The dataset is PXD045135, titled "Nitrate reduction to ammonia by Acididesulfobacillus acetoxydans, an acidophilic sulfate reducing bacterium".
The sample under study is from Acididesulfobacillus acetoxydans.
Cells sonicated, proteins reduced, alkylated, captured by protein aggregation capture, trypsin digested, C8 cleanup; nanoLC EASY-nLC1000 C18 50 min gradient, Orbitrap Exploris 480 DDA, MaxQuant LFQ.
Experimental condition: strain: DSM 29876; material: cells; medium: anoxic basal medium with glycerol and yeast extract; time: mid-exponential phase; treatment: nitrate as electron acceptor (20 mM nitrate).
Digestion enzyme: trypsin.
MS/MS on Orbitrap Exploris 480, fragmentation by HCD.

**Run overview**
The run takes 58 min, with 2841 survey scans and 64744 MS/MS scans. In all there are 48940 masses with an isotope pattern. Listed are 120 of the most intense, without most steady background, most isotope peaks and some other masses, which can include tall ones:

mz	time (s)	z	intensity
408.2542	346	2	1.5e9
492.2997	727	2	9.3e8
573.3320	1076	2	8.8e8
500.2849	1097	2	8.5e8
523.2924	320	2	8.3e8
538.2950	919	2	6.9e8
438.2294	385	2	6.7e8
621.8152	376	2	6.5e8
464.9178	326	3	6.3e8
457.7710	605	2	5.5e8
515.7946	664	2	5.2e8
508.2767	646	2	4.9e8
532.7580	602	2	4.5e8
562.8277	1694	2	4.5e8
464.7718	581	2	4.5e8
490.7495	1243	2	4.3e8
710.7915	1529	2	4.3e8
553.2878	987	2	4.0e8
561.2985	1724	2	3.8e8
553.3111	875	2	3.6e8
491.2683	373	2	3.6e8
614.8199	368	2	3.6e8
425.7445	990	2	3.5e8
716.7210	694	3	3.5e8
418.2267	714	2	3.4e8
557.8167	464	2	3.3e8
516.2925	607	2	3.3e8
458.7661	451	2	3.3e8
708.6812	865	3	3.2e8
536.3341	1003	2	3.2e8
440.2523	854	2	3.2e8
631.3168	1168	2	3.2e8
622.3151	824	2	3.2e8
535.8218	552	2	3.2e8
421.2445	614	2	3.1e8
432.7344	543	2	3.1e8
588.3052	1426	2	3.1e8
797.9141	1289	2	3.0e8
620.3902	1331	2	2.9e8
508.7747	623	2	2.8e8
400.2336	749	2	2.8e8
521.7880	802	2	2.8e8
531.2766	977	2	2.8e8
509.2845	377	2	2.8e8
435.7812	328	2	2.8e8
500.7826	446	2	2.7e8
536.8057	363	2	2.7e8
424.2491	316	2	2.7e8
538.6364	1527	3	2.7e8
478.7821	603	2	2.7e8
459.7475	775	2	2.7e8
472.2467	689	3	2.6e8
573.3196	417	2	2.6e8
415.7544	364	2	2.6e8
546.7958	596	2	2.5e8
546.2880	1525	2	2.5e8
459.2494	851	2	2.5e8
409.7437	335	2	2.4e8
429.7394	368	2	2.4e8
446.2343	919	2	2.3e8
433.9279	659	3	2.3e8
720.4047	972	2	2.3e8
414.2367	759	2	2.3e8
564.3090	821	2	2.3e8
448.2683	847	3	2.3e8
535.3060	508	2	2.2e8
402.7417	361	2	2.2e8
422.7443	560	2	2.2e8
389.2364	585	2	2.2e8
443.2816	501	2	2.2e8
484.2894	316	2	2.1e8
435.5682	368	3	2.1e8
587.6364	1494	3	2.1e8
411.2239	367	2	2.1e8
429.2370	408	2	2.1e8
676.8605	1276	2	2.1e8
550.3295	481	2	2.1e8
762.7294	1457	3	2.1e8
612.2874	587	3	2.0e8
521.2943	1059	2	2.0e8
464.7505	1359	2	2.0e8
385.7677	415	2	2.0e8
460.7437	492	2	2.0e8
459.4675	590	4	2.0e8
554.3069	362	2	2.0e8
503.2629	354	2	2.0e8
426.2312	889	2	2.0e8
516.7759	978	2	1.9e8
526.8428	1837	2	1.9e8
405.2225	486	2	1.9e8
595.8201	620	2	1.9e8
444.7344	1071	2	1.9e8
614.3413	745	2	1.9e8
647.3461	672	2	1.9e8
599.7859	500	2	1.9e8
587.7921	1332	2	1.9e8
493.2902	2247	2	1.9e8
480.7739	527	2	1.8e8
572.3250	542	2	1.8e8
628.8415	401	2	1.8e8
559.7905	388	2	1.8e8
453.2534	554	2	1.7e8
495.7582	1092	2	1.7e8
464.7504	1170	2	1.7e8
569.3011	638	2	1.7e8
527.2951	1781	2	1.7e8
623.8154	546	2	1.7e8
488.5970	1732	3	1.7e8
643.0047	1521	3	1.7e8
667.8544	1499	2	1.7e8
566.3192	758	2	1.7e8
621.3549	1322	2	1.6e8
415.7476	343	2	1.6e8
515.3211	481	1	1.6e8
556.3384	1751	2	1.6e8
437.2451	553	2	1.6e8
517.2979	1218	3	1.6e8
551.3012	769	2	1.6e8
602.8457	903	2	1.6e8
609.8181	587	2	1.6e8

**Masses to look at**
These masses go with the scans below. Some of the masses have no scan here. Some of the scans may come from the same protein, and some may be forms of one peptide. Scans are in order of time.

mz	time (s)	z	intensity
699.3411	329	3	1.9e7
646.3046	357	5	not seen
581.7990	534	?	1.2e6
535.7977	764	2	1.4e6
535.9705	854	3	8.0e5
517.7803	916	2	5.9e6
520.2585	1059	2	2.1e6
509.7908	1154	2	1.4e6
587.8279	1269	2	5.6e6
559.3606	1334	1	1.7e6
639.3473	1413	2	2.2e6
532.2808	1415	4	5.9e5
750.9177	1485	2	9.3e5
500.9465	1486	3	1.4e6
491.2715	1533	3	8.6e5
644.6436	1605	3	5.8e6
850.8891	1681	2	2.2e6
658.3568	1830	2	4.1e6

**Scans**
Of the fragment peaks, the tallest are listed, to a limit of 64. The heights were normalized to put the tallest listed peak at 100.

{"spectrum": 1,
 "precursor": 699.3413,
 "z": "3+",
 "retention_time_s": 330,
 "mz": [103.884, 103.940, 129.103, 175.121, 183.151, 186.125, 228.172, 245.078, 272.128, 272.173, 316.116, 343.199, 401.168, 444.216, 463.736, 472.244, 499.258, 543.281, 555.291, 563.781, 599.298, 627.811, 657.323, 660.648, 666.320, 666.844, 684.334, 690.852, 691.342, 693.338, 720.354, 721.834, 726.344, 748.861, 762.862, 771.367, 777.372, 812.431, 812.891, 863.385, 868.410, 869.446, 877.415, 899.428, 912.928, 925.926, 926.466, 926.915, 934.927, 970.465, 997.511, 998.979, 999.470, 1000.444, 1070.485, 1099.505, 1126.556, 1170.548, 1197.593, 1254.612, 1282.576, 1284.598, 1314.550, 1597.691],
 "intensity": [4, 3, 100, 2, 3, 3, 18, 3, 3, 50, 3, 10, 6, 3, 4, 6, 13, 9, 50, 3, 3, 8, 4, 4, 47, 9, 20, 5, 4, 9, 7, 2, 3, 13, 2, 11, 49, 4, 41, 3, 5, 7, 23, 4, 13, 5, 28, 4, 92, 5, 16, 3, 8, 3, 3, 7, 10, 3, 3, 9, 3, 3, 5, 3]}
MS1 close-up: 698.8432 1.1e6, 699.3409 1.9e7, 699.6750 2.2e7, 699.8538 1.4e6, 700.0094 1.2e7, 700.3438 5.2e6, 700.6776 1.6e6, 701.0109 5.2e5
Assignments:
m/z 175.121: y1+
m/z 186.125: GK internal
m/z 228.172: b2+
m/z 245.078: DE internal
m/z 272.128: AEA internal
m/z 272.173: y2+
m/z 316.116: DEA internal
m/z 343.199: b3+
m/z 463.736: y9++
m/z 472.244: b4+
m/z 499.258: y10++
m/z 543.281: b5+
m/z 555.291: y5+
m/z 563.781: y11++
m/z 599.298: y12++
m/z 627.811: y13++
m/z 657.323: b7+
m/z 666.320: y6-H2O+
m/z 684.334: y6+
m/z 693.338: prec-H2O+++
m/z 720.354: y15++
m/z 748.861: y16++
m/z 771.367: b17++
m/z 777.372: y17++
m/z 812.431: y7+
m/z 812.891: y18++
m/z 868.410: y19-H2O++
m/z 869.446: y8+
m/z 877.415: y19++
m/z 899.428: b10+
m/z 912.928: b20++
m/z 925.926: y20-H2O++
m/z 926.466: y9+
m/z 934.927: y20++
m/z 970.465: b11+
m/z 997.511: y10+
m/z 998.979: y21++
m/z 1099.505: b12+
m/z 1126.556: y11+
m/z 1170.548: b13+
m/z 1197.593: y12+
m/z 1254.612: y13+
m/z 1284.598: b15+
Call: VKDEAGGGQGAEAGGKEPGEPR
Certainty: very strong, 99%
From: Protein GrpE (grpE, A0A8S0VVF0)

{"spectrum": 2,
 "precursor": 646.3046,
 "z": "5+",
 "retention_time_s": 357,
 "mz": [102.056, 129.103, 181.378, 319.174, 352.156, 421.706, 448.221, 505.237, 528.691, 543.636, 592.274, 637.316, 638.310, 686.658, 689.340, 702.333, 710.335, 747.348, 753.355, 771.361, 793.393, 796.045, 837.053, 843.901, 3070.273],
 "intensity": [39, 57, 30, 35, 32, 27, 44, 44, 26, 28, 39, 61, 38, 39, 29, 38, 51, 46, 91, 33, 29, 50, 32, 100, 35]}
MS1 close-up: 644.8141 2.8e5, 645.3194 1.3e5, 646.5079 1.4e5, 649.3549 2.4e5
Assignments:
m/z 102.056: immonium E
m/z 319.174: y3+
m/z 352.156: y7-H2O++
m/z 421.706: b9++
m/z 448.221: y4+
m/z 505.237: y5+
m/z 592.274: y6+
m/z 686.658: y20+++
m/z 702.333: y13++
m/z 710.335: y21+++
m/z 753.355: y22+++
m/z 771.361: b17++
m/z 793.393: b25+++
m/z 796.045: y24+++
m/z 843.901: y16++
Call: VKDEAGGGQGAEAGGKEPGEPRQTAEESGESGR
Certainty: strong, 90%
From: Protein GrpE (grpE, A0A8S0VVF0)

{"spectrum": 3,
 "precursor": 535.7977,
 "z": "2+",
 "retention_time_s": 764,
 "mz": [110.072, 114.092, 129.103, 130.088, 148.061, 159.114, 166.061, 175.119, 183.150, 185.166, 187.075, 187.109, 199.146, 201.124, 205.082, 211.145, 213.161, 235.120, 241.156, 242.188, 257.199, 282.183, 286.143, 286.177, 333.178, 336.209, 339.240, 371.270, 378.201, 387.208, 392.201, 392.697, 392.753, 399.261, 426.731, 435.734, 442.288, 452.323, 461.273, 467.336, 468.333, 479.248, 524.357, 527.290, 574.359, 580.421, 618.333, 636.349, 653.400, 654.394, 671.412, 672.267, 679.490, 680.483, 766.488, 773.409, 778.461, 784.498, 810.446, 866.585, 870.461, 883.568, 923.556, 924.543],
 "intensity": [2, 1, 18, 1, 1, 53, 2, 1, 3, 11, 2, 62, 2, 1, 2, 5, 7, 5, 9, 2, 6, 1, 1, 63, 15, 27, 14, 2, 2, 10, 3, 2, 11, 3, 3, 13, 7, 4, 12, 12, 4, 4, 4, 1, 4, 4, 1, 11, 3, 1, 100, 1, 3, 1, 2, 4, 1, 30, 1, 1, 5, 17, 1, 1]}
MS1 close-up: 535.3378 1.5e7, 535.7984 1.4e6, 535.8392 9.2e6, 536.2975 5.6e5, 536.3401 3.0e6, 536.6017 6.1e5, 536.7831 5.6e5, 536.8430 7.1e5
Assignments:
m/z 110.072: immonium H
m/z 175.119: y1+
m/z 201.124: b2+
m/z 378.201: y6-H2O++
m/z 387.208: y6++
m/z 426.731: y7-H2O++
m/z 435.734: y7++
m/z 479.248: y8++
m/z 618.333: y5-H2O+
m/z 636.349: y5+
m/z 773.409: y6+
m/z 870.461: y7+
Call: ISPHSVFQR
Certainty: strong, 90%
From: Lactose synthase/undecaprenyldiphospho-muramoylpentapeptide beta-N-acetylglucosaminyltransferase (DEACI_0080, A0A8S0W1K8)
Probably co-isolated: SVVLPLKKGE, 2+, precursor 535.34. Ions: y1+ 148.061, b2+ 187.109, y2+ 205.082, b3+ 286.177, y3+ 333.178, b4+ 399.261, y4+ 461.273, y5+ 574.359, y6+ 671.412, y7+ 784.498, y8+ 883.568

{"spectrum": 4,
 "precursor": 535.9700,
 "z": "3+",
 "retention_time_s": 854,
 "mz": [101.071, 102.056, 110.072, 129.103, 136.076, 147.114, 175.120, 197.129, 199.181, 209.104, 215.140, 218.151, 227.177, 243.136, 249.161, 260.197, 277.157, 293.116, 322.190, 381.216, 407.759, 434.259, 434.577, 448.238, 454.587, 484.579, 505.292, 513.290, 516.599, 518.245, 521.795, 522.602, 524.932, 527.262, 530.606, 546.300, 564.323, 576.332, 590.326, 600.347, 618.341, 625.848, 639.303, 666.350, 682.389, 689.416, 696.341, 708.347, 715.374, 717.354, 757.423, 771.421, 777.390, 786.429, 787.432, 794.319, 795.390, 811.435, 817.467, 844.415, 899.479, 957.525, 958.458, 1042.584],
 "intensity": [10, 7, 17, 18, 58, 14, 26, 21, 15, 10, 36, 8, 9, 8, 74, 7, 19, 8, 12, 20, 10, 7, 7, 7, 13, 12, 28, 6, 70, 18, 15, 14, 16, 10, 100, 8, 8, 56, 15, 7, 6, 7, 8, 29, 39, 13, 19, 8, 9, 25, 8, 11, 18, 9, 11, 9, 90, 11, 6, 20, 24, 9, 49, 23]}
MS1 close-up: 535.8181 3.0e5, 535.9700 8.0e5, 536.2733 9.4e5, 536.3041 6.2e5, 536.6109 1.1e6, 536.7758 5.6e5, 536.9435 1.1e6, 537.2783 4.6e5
Assignments:
m/z 101.071: immonium Q
m/z 102.056: a1+
m/z 110.072: immonium H
m/z 129.103: y1-H2O+
m/z 147.114: y1+
m/z 215.140: a2+
m/z 243.136: b2+
m/z 322.190: LAH internal
m/z 434.259: y3+
m/z 505.292: y4+
m/z 513.290: y9-NH3++
m/z 521.795: y9++
m/z 546.300: b5-H2O+
m/z 564.323: b5+
m/z 576.332: y5+
m/z 590.326: y10++
m/z 625.848: y11++
m/z 682.389: y12++
m/z 689.416: y6+
m/z 771.421: b7-H2O+
m/z 817.467: y7+
m/z 899.479: b8-H2O+
m/z 1042.584: y9+
Call: EILAHPQQIAAMRK
Certainty: very strong, 99%
From: Lactose synthase/undecaprenyldiphospho-muramoylpentapeptide beta-N-acetylglucosaminyltransferase (DEACI_0080, A0A8S0W1K8)
Probably co-isolated: LYEEGVYAK, 2+, precursor 536.27. Ions: y2+ 218.151, b2+ 277.157, y3+ 381.216, y6+ 666.350, y7+ 795.390, y8+ 958.458

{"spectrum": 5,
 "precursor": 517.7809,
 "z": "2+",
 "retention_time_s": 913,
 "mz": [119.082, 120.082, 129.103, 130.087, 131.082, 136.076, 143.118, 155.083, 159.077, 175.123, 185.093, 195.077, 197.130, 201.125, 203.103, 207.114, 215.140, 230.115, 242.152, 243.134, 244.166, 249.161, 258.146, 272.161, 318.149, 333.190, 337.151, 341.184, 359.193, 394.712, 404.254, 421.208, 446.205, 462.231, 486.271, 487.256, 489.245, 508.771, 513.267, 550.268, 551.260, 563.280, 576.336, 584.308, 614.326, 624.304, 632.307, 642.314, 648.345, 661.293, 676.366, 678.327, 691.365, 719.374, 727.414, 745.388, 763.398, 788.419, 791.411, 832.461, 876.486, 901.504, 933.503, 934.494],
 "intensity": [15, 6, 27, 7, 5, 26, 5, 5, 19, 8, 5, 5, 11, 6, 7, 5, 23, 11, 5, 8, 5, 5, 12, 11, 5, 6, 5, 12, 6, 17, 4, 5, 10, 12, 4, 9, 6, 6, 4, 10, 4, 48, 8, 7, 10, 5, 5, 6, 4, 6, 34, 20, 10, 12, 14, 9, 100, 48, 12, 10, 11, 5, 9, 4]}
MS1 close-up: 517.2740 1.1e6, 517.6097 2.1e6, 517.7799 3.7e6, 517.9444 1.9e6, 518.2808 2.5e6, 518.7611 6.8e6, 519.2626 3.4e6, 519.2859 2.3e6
Assignments:
m/z 131.082: a2+
m/z 159.077: b2+
m/z 244.166: a3+
m/z 258.146: GLS internal
m/z 272.161: b3+
m/z 333.190: y3+
m/z 341.184: b4-H2O+
m/z 359.193: b4+
m/z 462.231: y4+
m/z 508.771: prec-H2O++
m/z 563.280: y5+
m/z 676.366: y6+
m/z 745.388: y7-H2O+
m/z 763.398: y7+
m/z 876.486: y8+
m/z 933.503: y9+
Call: TGLSLTESAR
Certainty: very strong, 99%
From: Homeodomain-like (DEACI_4029, A0A8S0XD72)
Probably co-isolated: TQSGIYLPDTAKEK, 3+, precursor 517.61. Ions: b2+ 230.115, y3+ 404.254, b5+ 487.256, y5+ 576.336, y6+ 691.365, y7+ 788.419, y8+ 901.504

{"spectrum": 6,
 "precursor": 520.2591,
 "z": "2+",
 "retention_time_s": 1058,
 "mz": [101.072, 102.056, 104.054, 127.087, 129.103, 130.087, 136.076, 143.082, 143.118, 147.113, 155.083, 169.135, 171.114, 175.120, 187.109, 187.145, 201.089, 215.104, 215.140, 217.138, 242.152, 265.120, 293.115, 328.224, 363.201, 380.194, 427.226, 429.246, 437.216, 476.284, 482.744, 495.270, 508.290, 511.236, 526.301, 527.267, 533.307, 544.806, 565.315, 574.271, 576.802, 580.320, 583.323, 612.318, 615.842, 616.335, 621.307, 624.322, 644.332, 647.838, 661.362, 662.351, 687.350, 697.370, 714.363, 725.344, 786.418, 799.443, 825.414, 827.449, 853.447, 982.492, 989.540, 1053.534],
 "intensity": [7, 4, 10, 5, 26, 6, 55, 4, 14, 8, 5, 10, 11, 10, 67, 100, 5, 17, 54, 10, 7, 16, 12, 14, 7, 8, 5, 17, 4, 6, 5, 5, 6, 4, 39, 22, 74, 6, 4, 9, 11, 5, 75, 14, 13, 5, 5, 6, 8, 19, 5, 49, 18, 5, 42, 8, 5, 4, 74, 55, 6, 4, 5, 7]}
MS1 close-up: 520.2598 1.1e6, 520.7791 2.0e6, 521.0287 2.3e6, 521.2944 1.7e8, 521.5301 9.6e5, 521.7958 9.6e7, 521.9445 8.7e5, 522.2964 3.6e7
Assignments:
m/z 102.056: immonium E
m/z 136.076: immonium Y
m/z 175.120: y1+
m/z 187.109: a2+
m/z 215.104: b2+
m/z 363.201: y3+
m/z 476.284: y4+
m/z 533.307: y5+
m/z 662.351: y6+
m/z 825.414: y7+
Call: DVYEGLTSR
Certainty: very strong, 99%
From: Lactose synthase/undecaprenyldiphospho-muramoylpentapeptide beta-N-acetylglucosaminyltransferase (DEACI_0080, A0A8S0W1K8)
Probably co-isolated: MNKAELVAAVAEKTDM(+15.99)SKK, 4+, precursor 520.78. Ions: y1+ 147.113, b5+ 574.271, b6+ 687.350, b7+ 786.418, y7+ 853.447, y8+ 982.492, y9+ 1053.534

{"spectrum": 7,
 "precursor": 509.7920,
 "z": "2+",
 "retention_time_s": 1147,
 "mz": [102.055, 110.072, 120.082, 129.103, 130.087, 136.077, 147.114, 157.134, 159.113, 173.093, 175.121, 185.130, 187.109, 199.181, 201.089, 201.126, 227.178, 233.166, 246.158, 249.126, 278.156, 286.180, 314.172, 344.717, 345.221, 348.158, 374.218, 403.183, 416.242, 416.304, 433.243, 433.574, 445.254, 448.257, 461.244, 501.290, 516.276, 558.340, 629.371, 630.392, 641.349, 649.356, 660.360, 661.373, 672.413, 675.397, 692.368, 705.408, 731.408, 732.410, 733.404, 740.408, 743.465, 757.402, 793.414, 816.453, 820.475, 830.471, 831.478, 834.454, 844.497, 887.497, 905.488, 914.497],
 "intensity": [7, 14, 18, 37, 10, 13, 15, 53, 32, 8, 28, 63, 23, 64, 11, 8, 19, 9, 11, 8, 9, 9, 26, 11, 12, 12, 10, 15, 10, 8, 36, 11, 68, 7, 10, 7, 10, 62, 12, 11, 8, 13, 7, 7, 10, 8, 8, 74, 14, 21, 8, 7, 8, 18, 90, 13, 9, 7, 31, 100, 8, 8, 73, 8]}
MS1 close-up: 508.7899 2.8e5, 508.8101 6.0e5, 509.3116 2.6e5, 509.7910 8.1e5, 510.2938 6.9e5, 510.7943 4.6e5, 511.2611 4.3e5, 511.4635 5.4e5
Assignments:
m/z 102.055: immonium E
m/z 120.082: immonium F
m/z 157.134: a2+
m/z 173.093: AE-CO internal
m/z 175.121: y1+
m/z 185.130: b2+
m/z 201.089: AE internal
m/z 246.158: y2+
m/z 286.180: a3+
m/z 314.172: b3+
m/z 348.158: AEF internal
m/z 374.218: y3+
m/z 445.254: y4+
m/z 461.244: b4+
m/z 558.340: y5+
m/z 705.408: y6+
m/z 834.454: y7+
m/z 905.488: y8+
Call: IAEFIAQAR
Certainty: very strong, 99%
From: Ribosomal RNA small subunit methyltransferase H (rsmH, A0A8S0XCW9)

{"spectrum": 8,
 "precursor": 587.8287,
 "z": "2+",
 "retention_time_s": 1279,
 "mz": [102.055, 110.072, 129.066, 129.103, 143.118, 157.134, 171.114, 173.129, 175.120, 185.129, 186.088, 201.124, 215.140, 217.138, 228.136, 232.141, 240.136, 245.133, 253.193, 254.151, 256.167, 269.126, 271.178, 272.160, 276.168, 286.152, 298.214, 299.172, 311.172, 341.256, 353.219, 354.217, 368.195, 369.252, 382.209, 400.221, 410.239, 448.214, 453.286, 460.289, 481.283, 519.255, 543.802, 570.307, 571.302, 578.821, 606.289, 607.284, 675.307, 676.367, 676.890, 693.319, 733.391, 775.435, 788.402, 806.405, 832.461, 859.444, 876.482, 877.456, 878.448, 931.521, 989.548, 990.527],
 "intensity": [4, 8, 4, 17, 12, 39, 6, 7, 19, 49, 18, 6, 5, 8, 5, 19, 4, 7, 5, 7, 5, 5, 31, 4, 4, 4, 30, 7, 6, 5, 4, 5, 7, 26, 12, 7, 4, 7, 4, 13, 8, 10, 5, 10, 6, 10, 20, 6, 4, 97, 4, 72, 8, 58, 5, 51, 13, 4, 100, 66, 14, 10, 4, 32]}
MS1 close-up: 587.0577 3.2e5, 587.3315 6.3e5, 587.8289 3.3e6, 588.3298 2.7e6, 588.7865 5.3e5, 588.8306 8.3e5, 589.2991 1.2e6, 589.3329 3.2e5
Assignments:
m/z 102.055: immonium E
m/z 129.066: b2+
m/z 175.120: y1+
m/z 186.088: b3+
m/z 228.136: GGL internal
m/z 254.151: GLT-H2O internal
m/z 271.178: a4+
m/z 272.160: GLT internal
m/z 276.168: y2+
m/z 299.172: b4+
m/z 382.209: b5-H2O+
m/z 400.221: b5+
m/z 460.289: y4+
m/z 481.283: b6-H2O+
m/z 578.821: prec-H2O++
m/z 676.367: y6+
m/z 775.435: y7+
m/z 876.482: y8+
Call: AGGLTVSEALTR
Certainty: very strong, 99%
From: Lactose synthase/undecaprenyldiphospho-muramoylpentapeptide beta-N-acetylglucosaminyltransferase (DEACI_0080, A0A8S0W1K8)

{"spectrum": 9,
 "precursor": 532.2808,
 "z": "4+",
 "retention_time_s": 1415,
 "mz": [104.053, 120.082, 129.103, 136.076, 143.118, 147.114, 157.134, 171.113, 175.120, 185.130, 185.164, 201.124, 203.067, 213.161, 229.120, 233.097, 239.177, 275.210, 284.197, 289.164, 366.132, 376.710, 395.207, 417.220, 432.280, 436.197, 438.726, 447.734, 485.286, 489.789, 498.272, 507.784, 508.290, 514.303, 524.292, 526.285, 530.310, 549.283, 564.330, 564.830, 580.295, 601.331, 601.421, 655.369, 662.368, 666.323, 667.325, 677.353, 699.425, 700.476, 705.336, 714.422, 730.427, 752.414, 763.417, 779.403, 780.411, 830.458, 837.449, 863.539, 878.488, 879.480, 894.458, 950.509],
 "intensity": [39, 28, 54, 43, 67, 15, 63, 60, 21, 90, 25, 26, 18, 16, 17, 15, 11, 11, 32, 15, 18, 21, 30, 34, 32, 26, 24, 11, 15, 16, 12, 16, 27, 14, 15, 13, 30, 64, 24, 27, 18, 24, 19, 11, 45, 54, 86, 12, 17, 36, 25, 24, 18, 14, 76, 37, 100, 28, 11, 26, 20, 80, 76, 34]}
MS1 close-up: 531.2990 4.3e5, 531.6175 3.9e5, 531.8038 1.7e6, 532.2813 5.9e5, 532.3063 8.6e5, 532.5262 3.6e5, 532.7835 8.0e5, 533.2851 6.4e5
Assignments:
m/z 104.053: immonium M
m/z 136.076: immonium Y
m/z 175.120: y1+
m/z 233.097: a2+
m/z 507.784: y9++
m/z 514.303: y4+
m/z 564.330: y10++
m/z 564.830: y10++ isotope
m/z 601.331: y5+
m/z 662.368: y12-NH3++
m/z 714.422: y6+
Call: MEHYPQNVLGDKLSPELR
Certainty: strong, 90%
From: Homeodomain-like (DEACI_4029, A0A8S0XD72)

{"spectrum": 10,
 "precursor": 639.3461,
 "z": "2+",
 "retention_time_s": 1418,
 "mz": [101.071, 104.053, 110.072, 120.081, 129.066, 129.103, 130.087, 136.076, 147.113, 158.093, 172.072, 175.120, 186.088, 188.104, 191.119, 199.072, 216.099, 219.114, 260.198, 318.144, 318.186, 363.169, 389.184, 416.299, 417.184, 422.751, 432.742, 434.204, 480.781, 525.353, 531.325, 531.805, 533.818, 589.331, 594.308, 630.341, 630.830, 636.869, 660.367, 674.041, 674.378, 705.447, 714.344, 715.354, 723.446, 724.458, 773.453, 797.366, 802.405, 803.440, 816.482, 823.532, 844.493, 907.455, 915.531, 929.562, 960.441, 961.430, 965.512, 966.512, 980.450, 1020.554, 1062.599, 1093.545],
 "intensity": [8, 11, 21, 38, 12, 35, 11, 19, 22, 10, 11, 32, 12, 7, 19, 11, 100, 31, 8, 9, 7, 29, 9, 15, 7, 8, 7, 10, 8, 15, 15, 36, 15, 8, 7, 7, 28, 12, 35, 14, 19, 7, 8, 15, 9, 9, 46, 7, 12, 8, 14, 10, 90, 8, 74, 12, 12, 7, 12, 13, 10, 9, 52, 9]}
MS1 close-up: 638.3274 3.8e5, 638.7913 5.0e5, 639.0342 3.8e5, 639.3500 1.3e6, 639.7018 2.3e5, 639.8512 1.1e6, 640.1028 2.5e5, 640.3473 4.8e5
Assignments:
m/z 120.081: immonium F
m/z 158.093: y1-NH3+
m/z 175.120: y1+
m/z 188.104: a2+
m/z 191.119: FA-CO internal
m/z 199.072: b2-NH3+
m/z 216.099: b2+
m/z 219.114: FA internal
m/z 363.169: b3+
m/z 416.299: y3+
m/z 417.184: b4-NH3+
m/z 422.751: y7++
m/z 434.204: b4+
m/z 531.325: y4+
m/z 531.805: y9++
m/z 630.341: prec-H2O++
m/z 630.830: prec-NH3++
m/z 660.367: y5+
m/z 773.453: y6+
m/z 844.493: y7+
m/z 915.531: y8+
m/z 1062.599: y9+
Call: TNFAALEDKLR
Certainty: very strong, 99%
From: Ribosomal RNA small subunit methyltransferase H (rsmH, A0A8S0XCW9)

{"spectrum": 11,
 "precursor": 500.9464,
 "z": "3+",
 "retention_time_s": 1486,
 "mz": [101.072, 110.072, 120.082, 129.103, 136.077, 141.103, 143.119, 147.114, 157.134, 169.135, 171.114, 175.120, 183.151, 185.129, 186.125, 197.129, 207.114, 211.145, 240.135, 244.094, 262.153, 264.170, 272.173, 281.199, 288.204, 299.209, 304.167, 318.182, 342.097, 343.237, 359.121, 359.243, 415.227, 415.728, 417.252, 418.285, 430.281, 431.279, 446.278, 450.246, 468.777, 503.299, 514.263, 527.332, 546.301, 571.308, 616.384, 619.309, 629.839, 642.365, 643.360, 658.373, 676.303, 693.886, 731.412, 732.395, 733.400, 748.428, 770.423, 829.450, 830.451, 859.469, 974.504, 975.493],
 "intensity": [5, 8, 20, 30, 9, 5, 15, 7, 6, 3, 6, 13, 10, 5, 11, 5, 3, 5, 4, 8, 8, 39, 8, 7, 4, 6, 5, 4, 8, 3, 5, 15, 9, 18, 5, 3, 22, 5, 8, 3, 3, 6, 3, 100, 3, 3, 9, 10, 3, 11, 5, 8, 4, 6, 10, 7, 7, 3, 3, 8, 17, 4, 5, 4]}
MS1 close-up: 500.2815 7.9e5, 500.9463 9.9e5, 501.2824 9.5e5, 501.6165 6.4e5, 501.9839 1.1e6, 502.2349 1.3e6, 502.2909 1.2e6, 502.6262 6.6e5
Assignments:
m/z 101.072: immonium Q
m/z 120.082: immonium F
m/z 141.103: b3-H2O++
m/z 143.119: GL-CO internal
m/z 157.134: AI-CO internal
m/z 171.114: GL internal
m/z 175.120: y1+
m/z 185.129: AI internal
m/z 186.125: b2+
m/z 240.135: PAA internal
m/z 244.094: DQ internal
m/z 264.170: y5++
m/z 281.199: b3-H2O+
m/z 288.204: y2+
m/z 299.209: b3+
m/z 318.182: LFG internal
m/z 359.121: DQD internal
m/z 359.243: y3+
m/z 418.285: a4+
m/z 430.281: y4+
m/z 446.278: b4+
m/z 503.299: b5+
m/z 527.332: y5+
m/z 616.384: b6+
m/z 642.365: y6+
m/z 731.412: b7+
m/z 770.423: y7+
m/z 859.469: b8+
m/z 974.504: b9+
Call: GKLFGLDQDPAAIR
Certainty: very strong, 99%
From: Ribosomal RNA small subunit methyltransferase H (rsmH, A0A8S0XCW9)

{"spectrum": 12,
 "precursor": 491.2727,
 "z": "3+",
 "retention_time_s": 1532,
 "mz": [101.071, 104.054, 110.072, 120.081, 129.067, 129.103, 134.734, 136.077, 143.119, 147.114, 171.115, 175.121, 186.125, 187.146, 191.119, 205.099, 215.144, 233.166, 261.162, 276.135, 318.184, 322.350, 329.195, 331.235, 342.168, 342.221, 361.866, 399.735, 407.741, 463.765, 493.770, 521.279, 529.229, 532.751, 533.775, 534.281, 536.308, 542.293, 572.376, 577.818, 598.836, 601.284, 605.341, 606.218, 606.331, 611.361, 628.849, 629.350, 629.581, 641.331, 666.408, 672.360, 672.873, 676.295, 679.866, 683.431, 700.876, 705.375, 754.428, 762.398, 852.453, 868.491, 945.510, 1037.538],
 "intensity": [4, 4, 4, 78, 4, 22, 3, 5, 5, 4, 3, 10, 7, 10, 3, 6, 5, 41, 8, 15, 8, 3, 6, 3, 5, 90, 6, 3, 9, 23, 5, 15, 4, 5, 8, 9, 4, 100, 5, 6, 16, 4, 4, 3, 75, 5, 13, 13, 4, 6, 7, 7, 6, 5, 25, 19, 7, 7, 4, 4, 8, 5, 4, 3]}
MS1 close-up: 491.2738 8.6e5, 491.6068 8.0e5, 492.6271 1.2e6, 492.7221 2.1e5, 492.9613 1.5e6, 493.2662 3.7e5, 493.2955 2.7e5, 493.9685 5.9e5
Assignments:
m/z 101.071: immonium Q
m/z 120.081: immonium F
m/z 143.119: GL-CO internal
m/z 171.115: GL internal
m/z 175.121: y1+
m/z 205.099: FG internal
m/z 233.166: a2+
m/z 261.162: b2+
m/z 318.184: b3+
m/z 342.221: y6++
m/z 399.735: y7++
m/z 463.765: y8++
m/z 521.279: y9++
m/z 577.818: y10++
m/z 606.331: y11++
m/z 666.408: y6-NH3+
m/z 679.866: y12++
m/z 683.431: y6+
Call: LFGLDQDPAAIRR
Certainty: very strong, 99%
From: Ribosomal RNA small subunit methyltransferase H (rsmH, A0A8S0XCW9)

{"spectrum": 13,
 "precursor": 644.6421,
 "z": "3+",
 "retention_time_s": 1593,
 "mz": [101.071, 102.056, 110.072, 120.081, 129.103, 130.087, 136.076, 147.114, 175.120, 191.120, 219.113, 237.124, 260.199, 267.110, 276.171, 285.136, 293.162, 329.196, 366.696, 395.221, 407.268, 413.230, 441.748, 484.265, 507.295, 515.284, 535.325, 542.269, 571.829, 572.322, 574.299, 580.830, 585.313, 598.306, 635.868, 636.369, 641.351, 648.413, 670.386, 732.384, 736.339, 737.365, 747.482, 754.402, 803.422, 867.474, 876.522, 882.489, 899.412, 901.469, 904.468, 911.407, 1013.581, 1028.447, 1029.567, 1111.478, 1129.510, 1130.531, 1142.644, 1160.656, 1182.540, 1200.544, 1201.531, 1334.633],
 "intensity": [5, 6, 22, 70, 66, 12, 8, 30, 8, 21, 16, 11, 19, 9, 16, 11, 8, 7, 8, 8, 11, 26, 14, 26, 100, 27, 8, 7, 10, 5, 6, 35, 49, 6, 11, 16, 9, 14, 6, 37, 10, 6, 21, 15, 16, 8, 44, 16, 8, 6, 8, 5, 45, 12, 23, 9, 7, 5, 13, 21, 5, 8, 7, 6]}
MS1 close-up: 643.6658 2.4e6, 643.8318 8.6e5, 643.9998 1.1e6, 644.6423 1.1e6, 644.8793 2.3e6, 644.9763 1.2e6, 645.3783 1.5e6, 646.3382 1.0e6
Assignments:
m/z 102.056: immonium E
m/z 110.072: immonium H
m/z 120.081: immonium F
m/z 175.120: y1+
m/z 191.120: a2+
m/z 219.113: b2+
m/z 276.171: y2+
m/z 293.162: y5++
m/z 366.696: y6++
m/z 395.221: y3-H2O+
m/z 413.230: y3+
m/z 484.265: y4+
m/z 585.313: y5+
m/z 598.306: b5+
m/z 732.384: y6+
m/z 736.339: y12++
m/z 803.422: y7+
m/z 899.412: b7+
m/z 904.468: y8+
m/z 1028.447: b8+
m/z 1111.478: b9-H2O+
m/z 1129.510: b9+
m/z 1130.531: y10-H2O+
m/z 1182.540: b10-H2O+
m/z 1200.544: b10+
m/z 1334.633: y11+
Call: AFLEHWDETAFTAHTR
Certainty: very strong, 99%
From: Homeodomain-like (DEACI_4029, A0A8S0XD72)
Probably co-isolated: KFHEVLQFLK, 2+, precursor 644.88. Ions: y1+ 147.114, y2+ 260.199, y3+ 407.268, y4+ 535.325, y5+ 648.413, y6+ 747.482, y7+ 876.522, b7+ 882.489, y8+ 1013.581, b9+ 1142.644, y9+ 1160.656

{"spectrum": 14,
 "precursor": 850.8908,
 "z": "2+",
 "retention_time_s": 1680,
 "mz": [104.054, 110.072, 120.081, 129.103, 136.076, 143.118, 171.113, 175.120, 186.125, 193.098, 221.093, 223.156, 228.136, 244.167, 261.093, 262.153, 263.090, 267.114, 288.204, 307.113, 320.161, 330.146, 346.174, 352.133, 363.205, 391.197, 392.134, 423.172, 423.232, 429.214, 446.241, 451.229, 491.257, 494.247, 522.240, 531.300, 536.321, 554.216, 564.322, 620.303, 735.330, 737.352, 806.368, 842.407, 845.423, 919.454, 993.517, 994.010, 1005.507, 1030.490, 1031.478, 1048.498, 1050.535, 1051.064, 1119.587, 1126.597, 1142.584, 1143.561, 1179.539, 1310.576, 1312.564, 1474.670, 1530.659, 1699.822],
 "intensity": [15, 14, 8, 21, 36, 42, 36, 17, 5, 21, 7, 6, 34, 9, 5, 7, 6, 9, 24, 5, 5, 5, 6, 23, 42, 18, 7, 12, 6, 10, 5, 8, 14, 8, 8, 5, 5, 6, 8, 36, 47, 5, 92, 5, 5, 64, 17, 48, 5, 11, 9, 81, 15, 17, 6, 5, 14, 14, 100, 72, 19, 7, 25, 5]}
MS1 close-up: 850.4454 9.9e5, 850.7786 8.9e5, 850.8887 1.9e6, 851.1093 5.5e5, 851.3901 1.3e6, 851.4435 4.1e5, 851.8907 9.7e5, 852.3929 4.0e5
Assignments:
m/z 104.054: immonium M
m/z 136.076: immonium Y
m/z 143.118: a2+
m/z 171.113: b2+
m/z 175.120: y1+
m/z 193.098: GY-CO internal
m/z 221.093: GY internal
m/z 228.136: b3+
m/z 261.093: ME internal
m/z 262.153: y2+
m/z 263.090: MM internal
m/z 320.161: VGY internal
m/z 346.174: y3-NH3+
m/z 352.133: GYM internal
m/z 363.205: y3+
m/z 391.197: b4+
m/z 392.134: MME internal
m/z 451.229: y8-H2O++
m/z 491.257: y4+
m/z 494.247: a5+
m/z 522.240: b5+
m/z 620.303: y5+
m/z 735.330: y6+
m/z 806.368: y7+
m/z 919.454: y8+
m/z 1030.490: y9-H2O+
m/z 1031.478: y9-NH3+
m/z 1048.498: y9+
m/z 1179.539: y10+
m/z 1310.576: y11+
m/z 1530.659: y13+
Call: AVGYMMELADEQTSR
Certainty: very strong, 99%
From: Lactose synthase/undecaprenyldiphospho-muramoylpentapeptide beta-N-acetylglucosaminyltransferase (DEACI_0080, A0A8S0W1K8)

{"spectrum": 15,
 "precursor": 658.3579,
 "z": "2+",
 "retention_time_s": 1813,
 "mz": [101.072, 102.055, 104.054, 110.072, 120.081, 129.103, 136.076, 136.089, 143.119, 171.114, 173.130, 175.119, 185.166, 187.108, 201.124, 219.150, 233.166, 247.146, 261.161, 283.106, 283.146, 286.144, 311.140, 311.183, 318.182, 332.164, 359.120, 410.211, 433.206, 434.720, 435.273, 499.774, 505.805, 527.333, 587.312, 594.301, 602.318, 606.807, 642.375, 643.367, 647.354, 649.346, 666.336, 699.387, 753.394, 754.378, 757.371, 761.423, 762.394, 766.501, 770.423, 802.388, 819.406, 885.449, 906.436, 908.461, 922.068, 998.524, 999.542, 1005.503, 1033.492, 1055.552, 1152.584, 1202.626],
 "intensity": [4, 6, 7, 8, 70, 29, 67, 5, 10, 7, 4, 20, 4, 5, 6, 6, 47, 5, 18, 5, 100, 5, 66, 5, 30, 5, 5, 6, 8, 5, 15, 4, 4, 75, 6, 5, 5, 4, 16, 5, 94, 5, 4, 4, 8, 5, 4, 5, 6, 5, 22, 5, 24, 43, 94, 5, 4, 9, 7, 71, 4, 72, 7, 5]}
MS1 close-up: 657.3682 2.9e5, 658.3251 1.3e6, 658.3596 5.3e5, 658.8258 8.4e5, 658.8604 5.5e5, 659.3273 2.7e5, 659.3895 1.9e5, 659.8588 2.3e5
Against scan 12, this peptide measures about 156.10 Da lighter. Shared peaks include scan 12's b2+, b3+ and y1+. Shifted by that mass, divided by the ion's charge: scan 12's y6+ to 527.333 (y5+ here), y10++ to 499.774 (y9++ here).
Assignments:
m/z 101.072: immonium Q
m/z 120.081: immonium F
m/z 175.119: y1+
m/z 233.166: a2+
m/z 261.161: b2+
m/z 286.144: GLD internal
m/z 318.182: b3+
m/z 359.120: DQD internal
m/z 434.720: y8-NH3++
m/z 499.774: y9++
m/z 527.333: y5+
m/z 649.346: prec-H2O++
m/z 753.394: y7-NH3+
m/z 770.423: y7+
m/z 885.449: y8+
m/z 998.524: y9+
m/z 1055.552: y10+
m/z 1202.626: y11+
Call: LFGLDQDPAAIR
Certainty: very strong, 99%
From: Ribosomal RNA small subunit methyltransferase H (rsmH, A0A8S0XCW9)
Probably co-isolated: YFVSGDPDLFR, 2+, precursor 658.32. Ions: b2+ 311.140, b3+ 410.211, y3+ 435.273, y5+ 647.354, y7+ 819.406, y8+ 906.436, y9+ 1005.503

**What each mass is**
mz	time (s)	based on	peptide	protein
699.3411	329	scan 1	VKDEAGGGQGAEAGGKEPGEPR	grpE
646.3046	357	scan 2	VKDEAGGGQGAEAGGKEPGEPRQTAEESGESGR	grpE
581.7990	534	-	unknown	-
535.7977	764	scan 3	ISPHSVFQR	Lactose synthase/undecaprenyldiphospho-muramoylpentapeptide beta-N-acetylglucosaminyltransferase (A0A8S0W1K8)
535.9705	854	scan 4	EILAHPQQIAAMRK	Lactose synthase/undecaprenyldiphospho-muramoylpentapeptide beta-N-acetylglucosaminyltransferase (A0A8S0W1K8)
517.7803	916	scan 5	TGLSLTESAR	Homeodomain-like (A0A8S0XD72)
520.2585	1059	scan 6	DVYEGLTSR	Lactose synthase/undecaprenyldiphospho-muramoylpentapeptide beta-N-acetylglucosaminyltransferase (A0A8S0W1K8)
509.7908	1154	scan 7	IAEFIAQAR	rsmH
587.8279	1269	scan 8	AGGLTVSEALTR	Lactose synthase/undecaprenyldiphospho-muramoylpentapeptide beta-N-acetylglucosaminyltransferase (A0A8S0W1K8)
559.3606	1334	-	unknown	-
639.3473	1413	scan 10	TNFAALEDKLR	rsmH
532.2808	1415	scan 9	MEHYPQNVLGDKLSPELR	Homeodomain-like (A0A8S0XD72)
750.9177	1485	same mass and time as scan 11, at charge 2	GKLFGLDQDPAAIR	rsmH
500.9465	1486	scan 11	GKLFGLDQDPAAIR	rsmH
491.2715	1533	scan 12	LFGLDQDPAAIRR	rsmH
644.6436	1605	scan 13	AFLEHWDETAFTAHTR	Homeodomain-like (A0A8S0XD72)
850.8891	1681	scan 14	AVGYMMELADEQTSR	Lactose synthase/undecaprenyldiphospho-muramoylpentapeptide beta-N-acetylglucosaminyltransferase (A0A8S0W1K8)
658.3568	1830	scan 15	LFGLDQDPAAIR	rsmH

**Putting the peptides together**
- Scans 1 and 2: 2 peptides of Protein GrpE (grpE, A0A8S0VVF0). These scans cover residues 39-71 of its 260 residues.
- Scans 3, 4, 6, 8 and 14: 5 peptides of Lactose synthase/undecaprenyldiphospho-muramoylpentapeptide beta-N-acetylglucosaminyltransferase (DEACI_0080, A0A8S0W1K8). These scans cover residues 79-87, 160-168, 285-296, 338-351 and 365-379 of its 383 residues.
- Scans 5, 9 and 13: 3 peptides of Homeodomain-like (DEACI_4029, A0A8S0XD72). These scans cover residues 4-19, 159-176 and 185-194 of its 236 residues.
- Scans 7, 10, 11, 12 and 15: 5 peptides of Ribosomal RNA small subunit methyltransferase H (rsmH, A0A8S0XCW9). These scans cover residues 112-126, 142-152 and 228-236 of its 384 residues.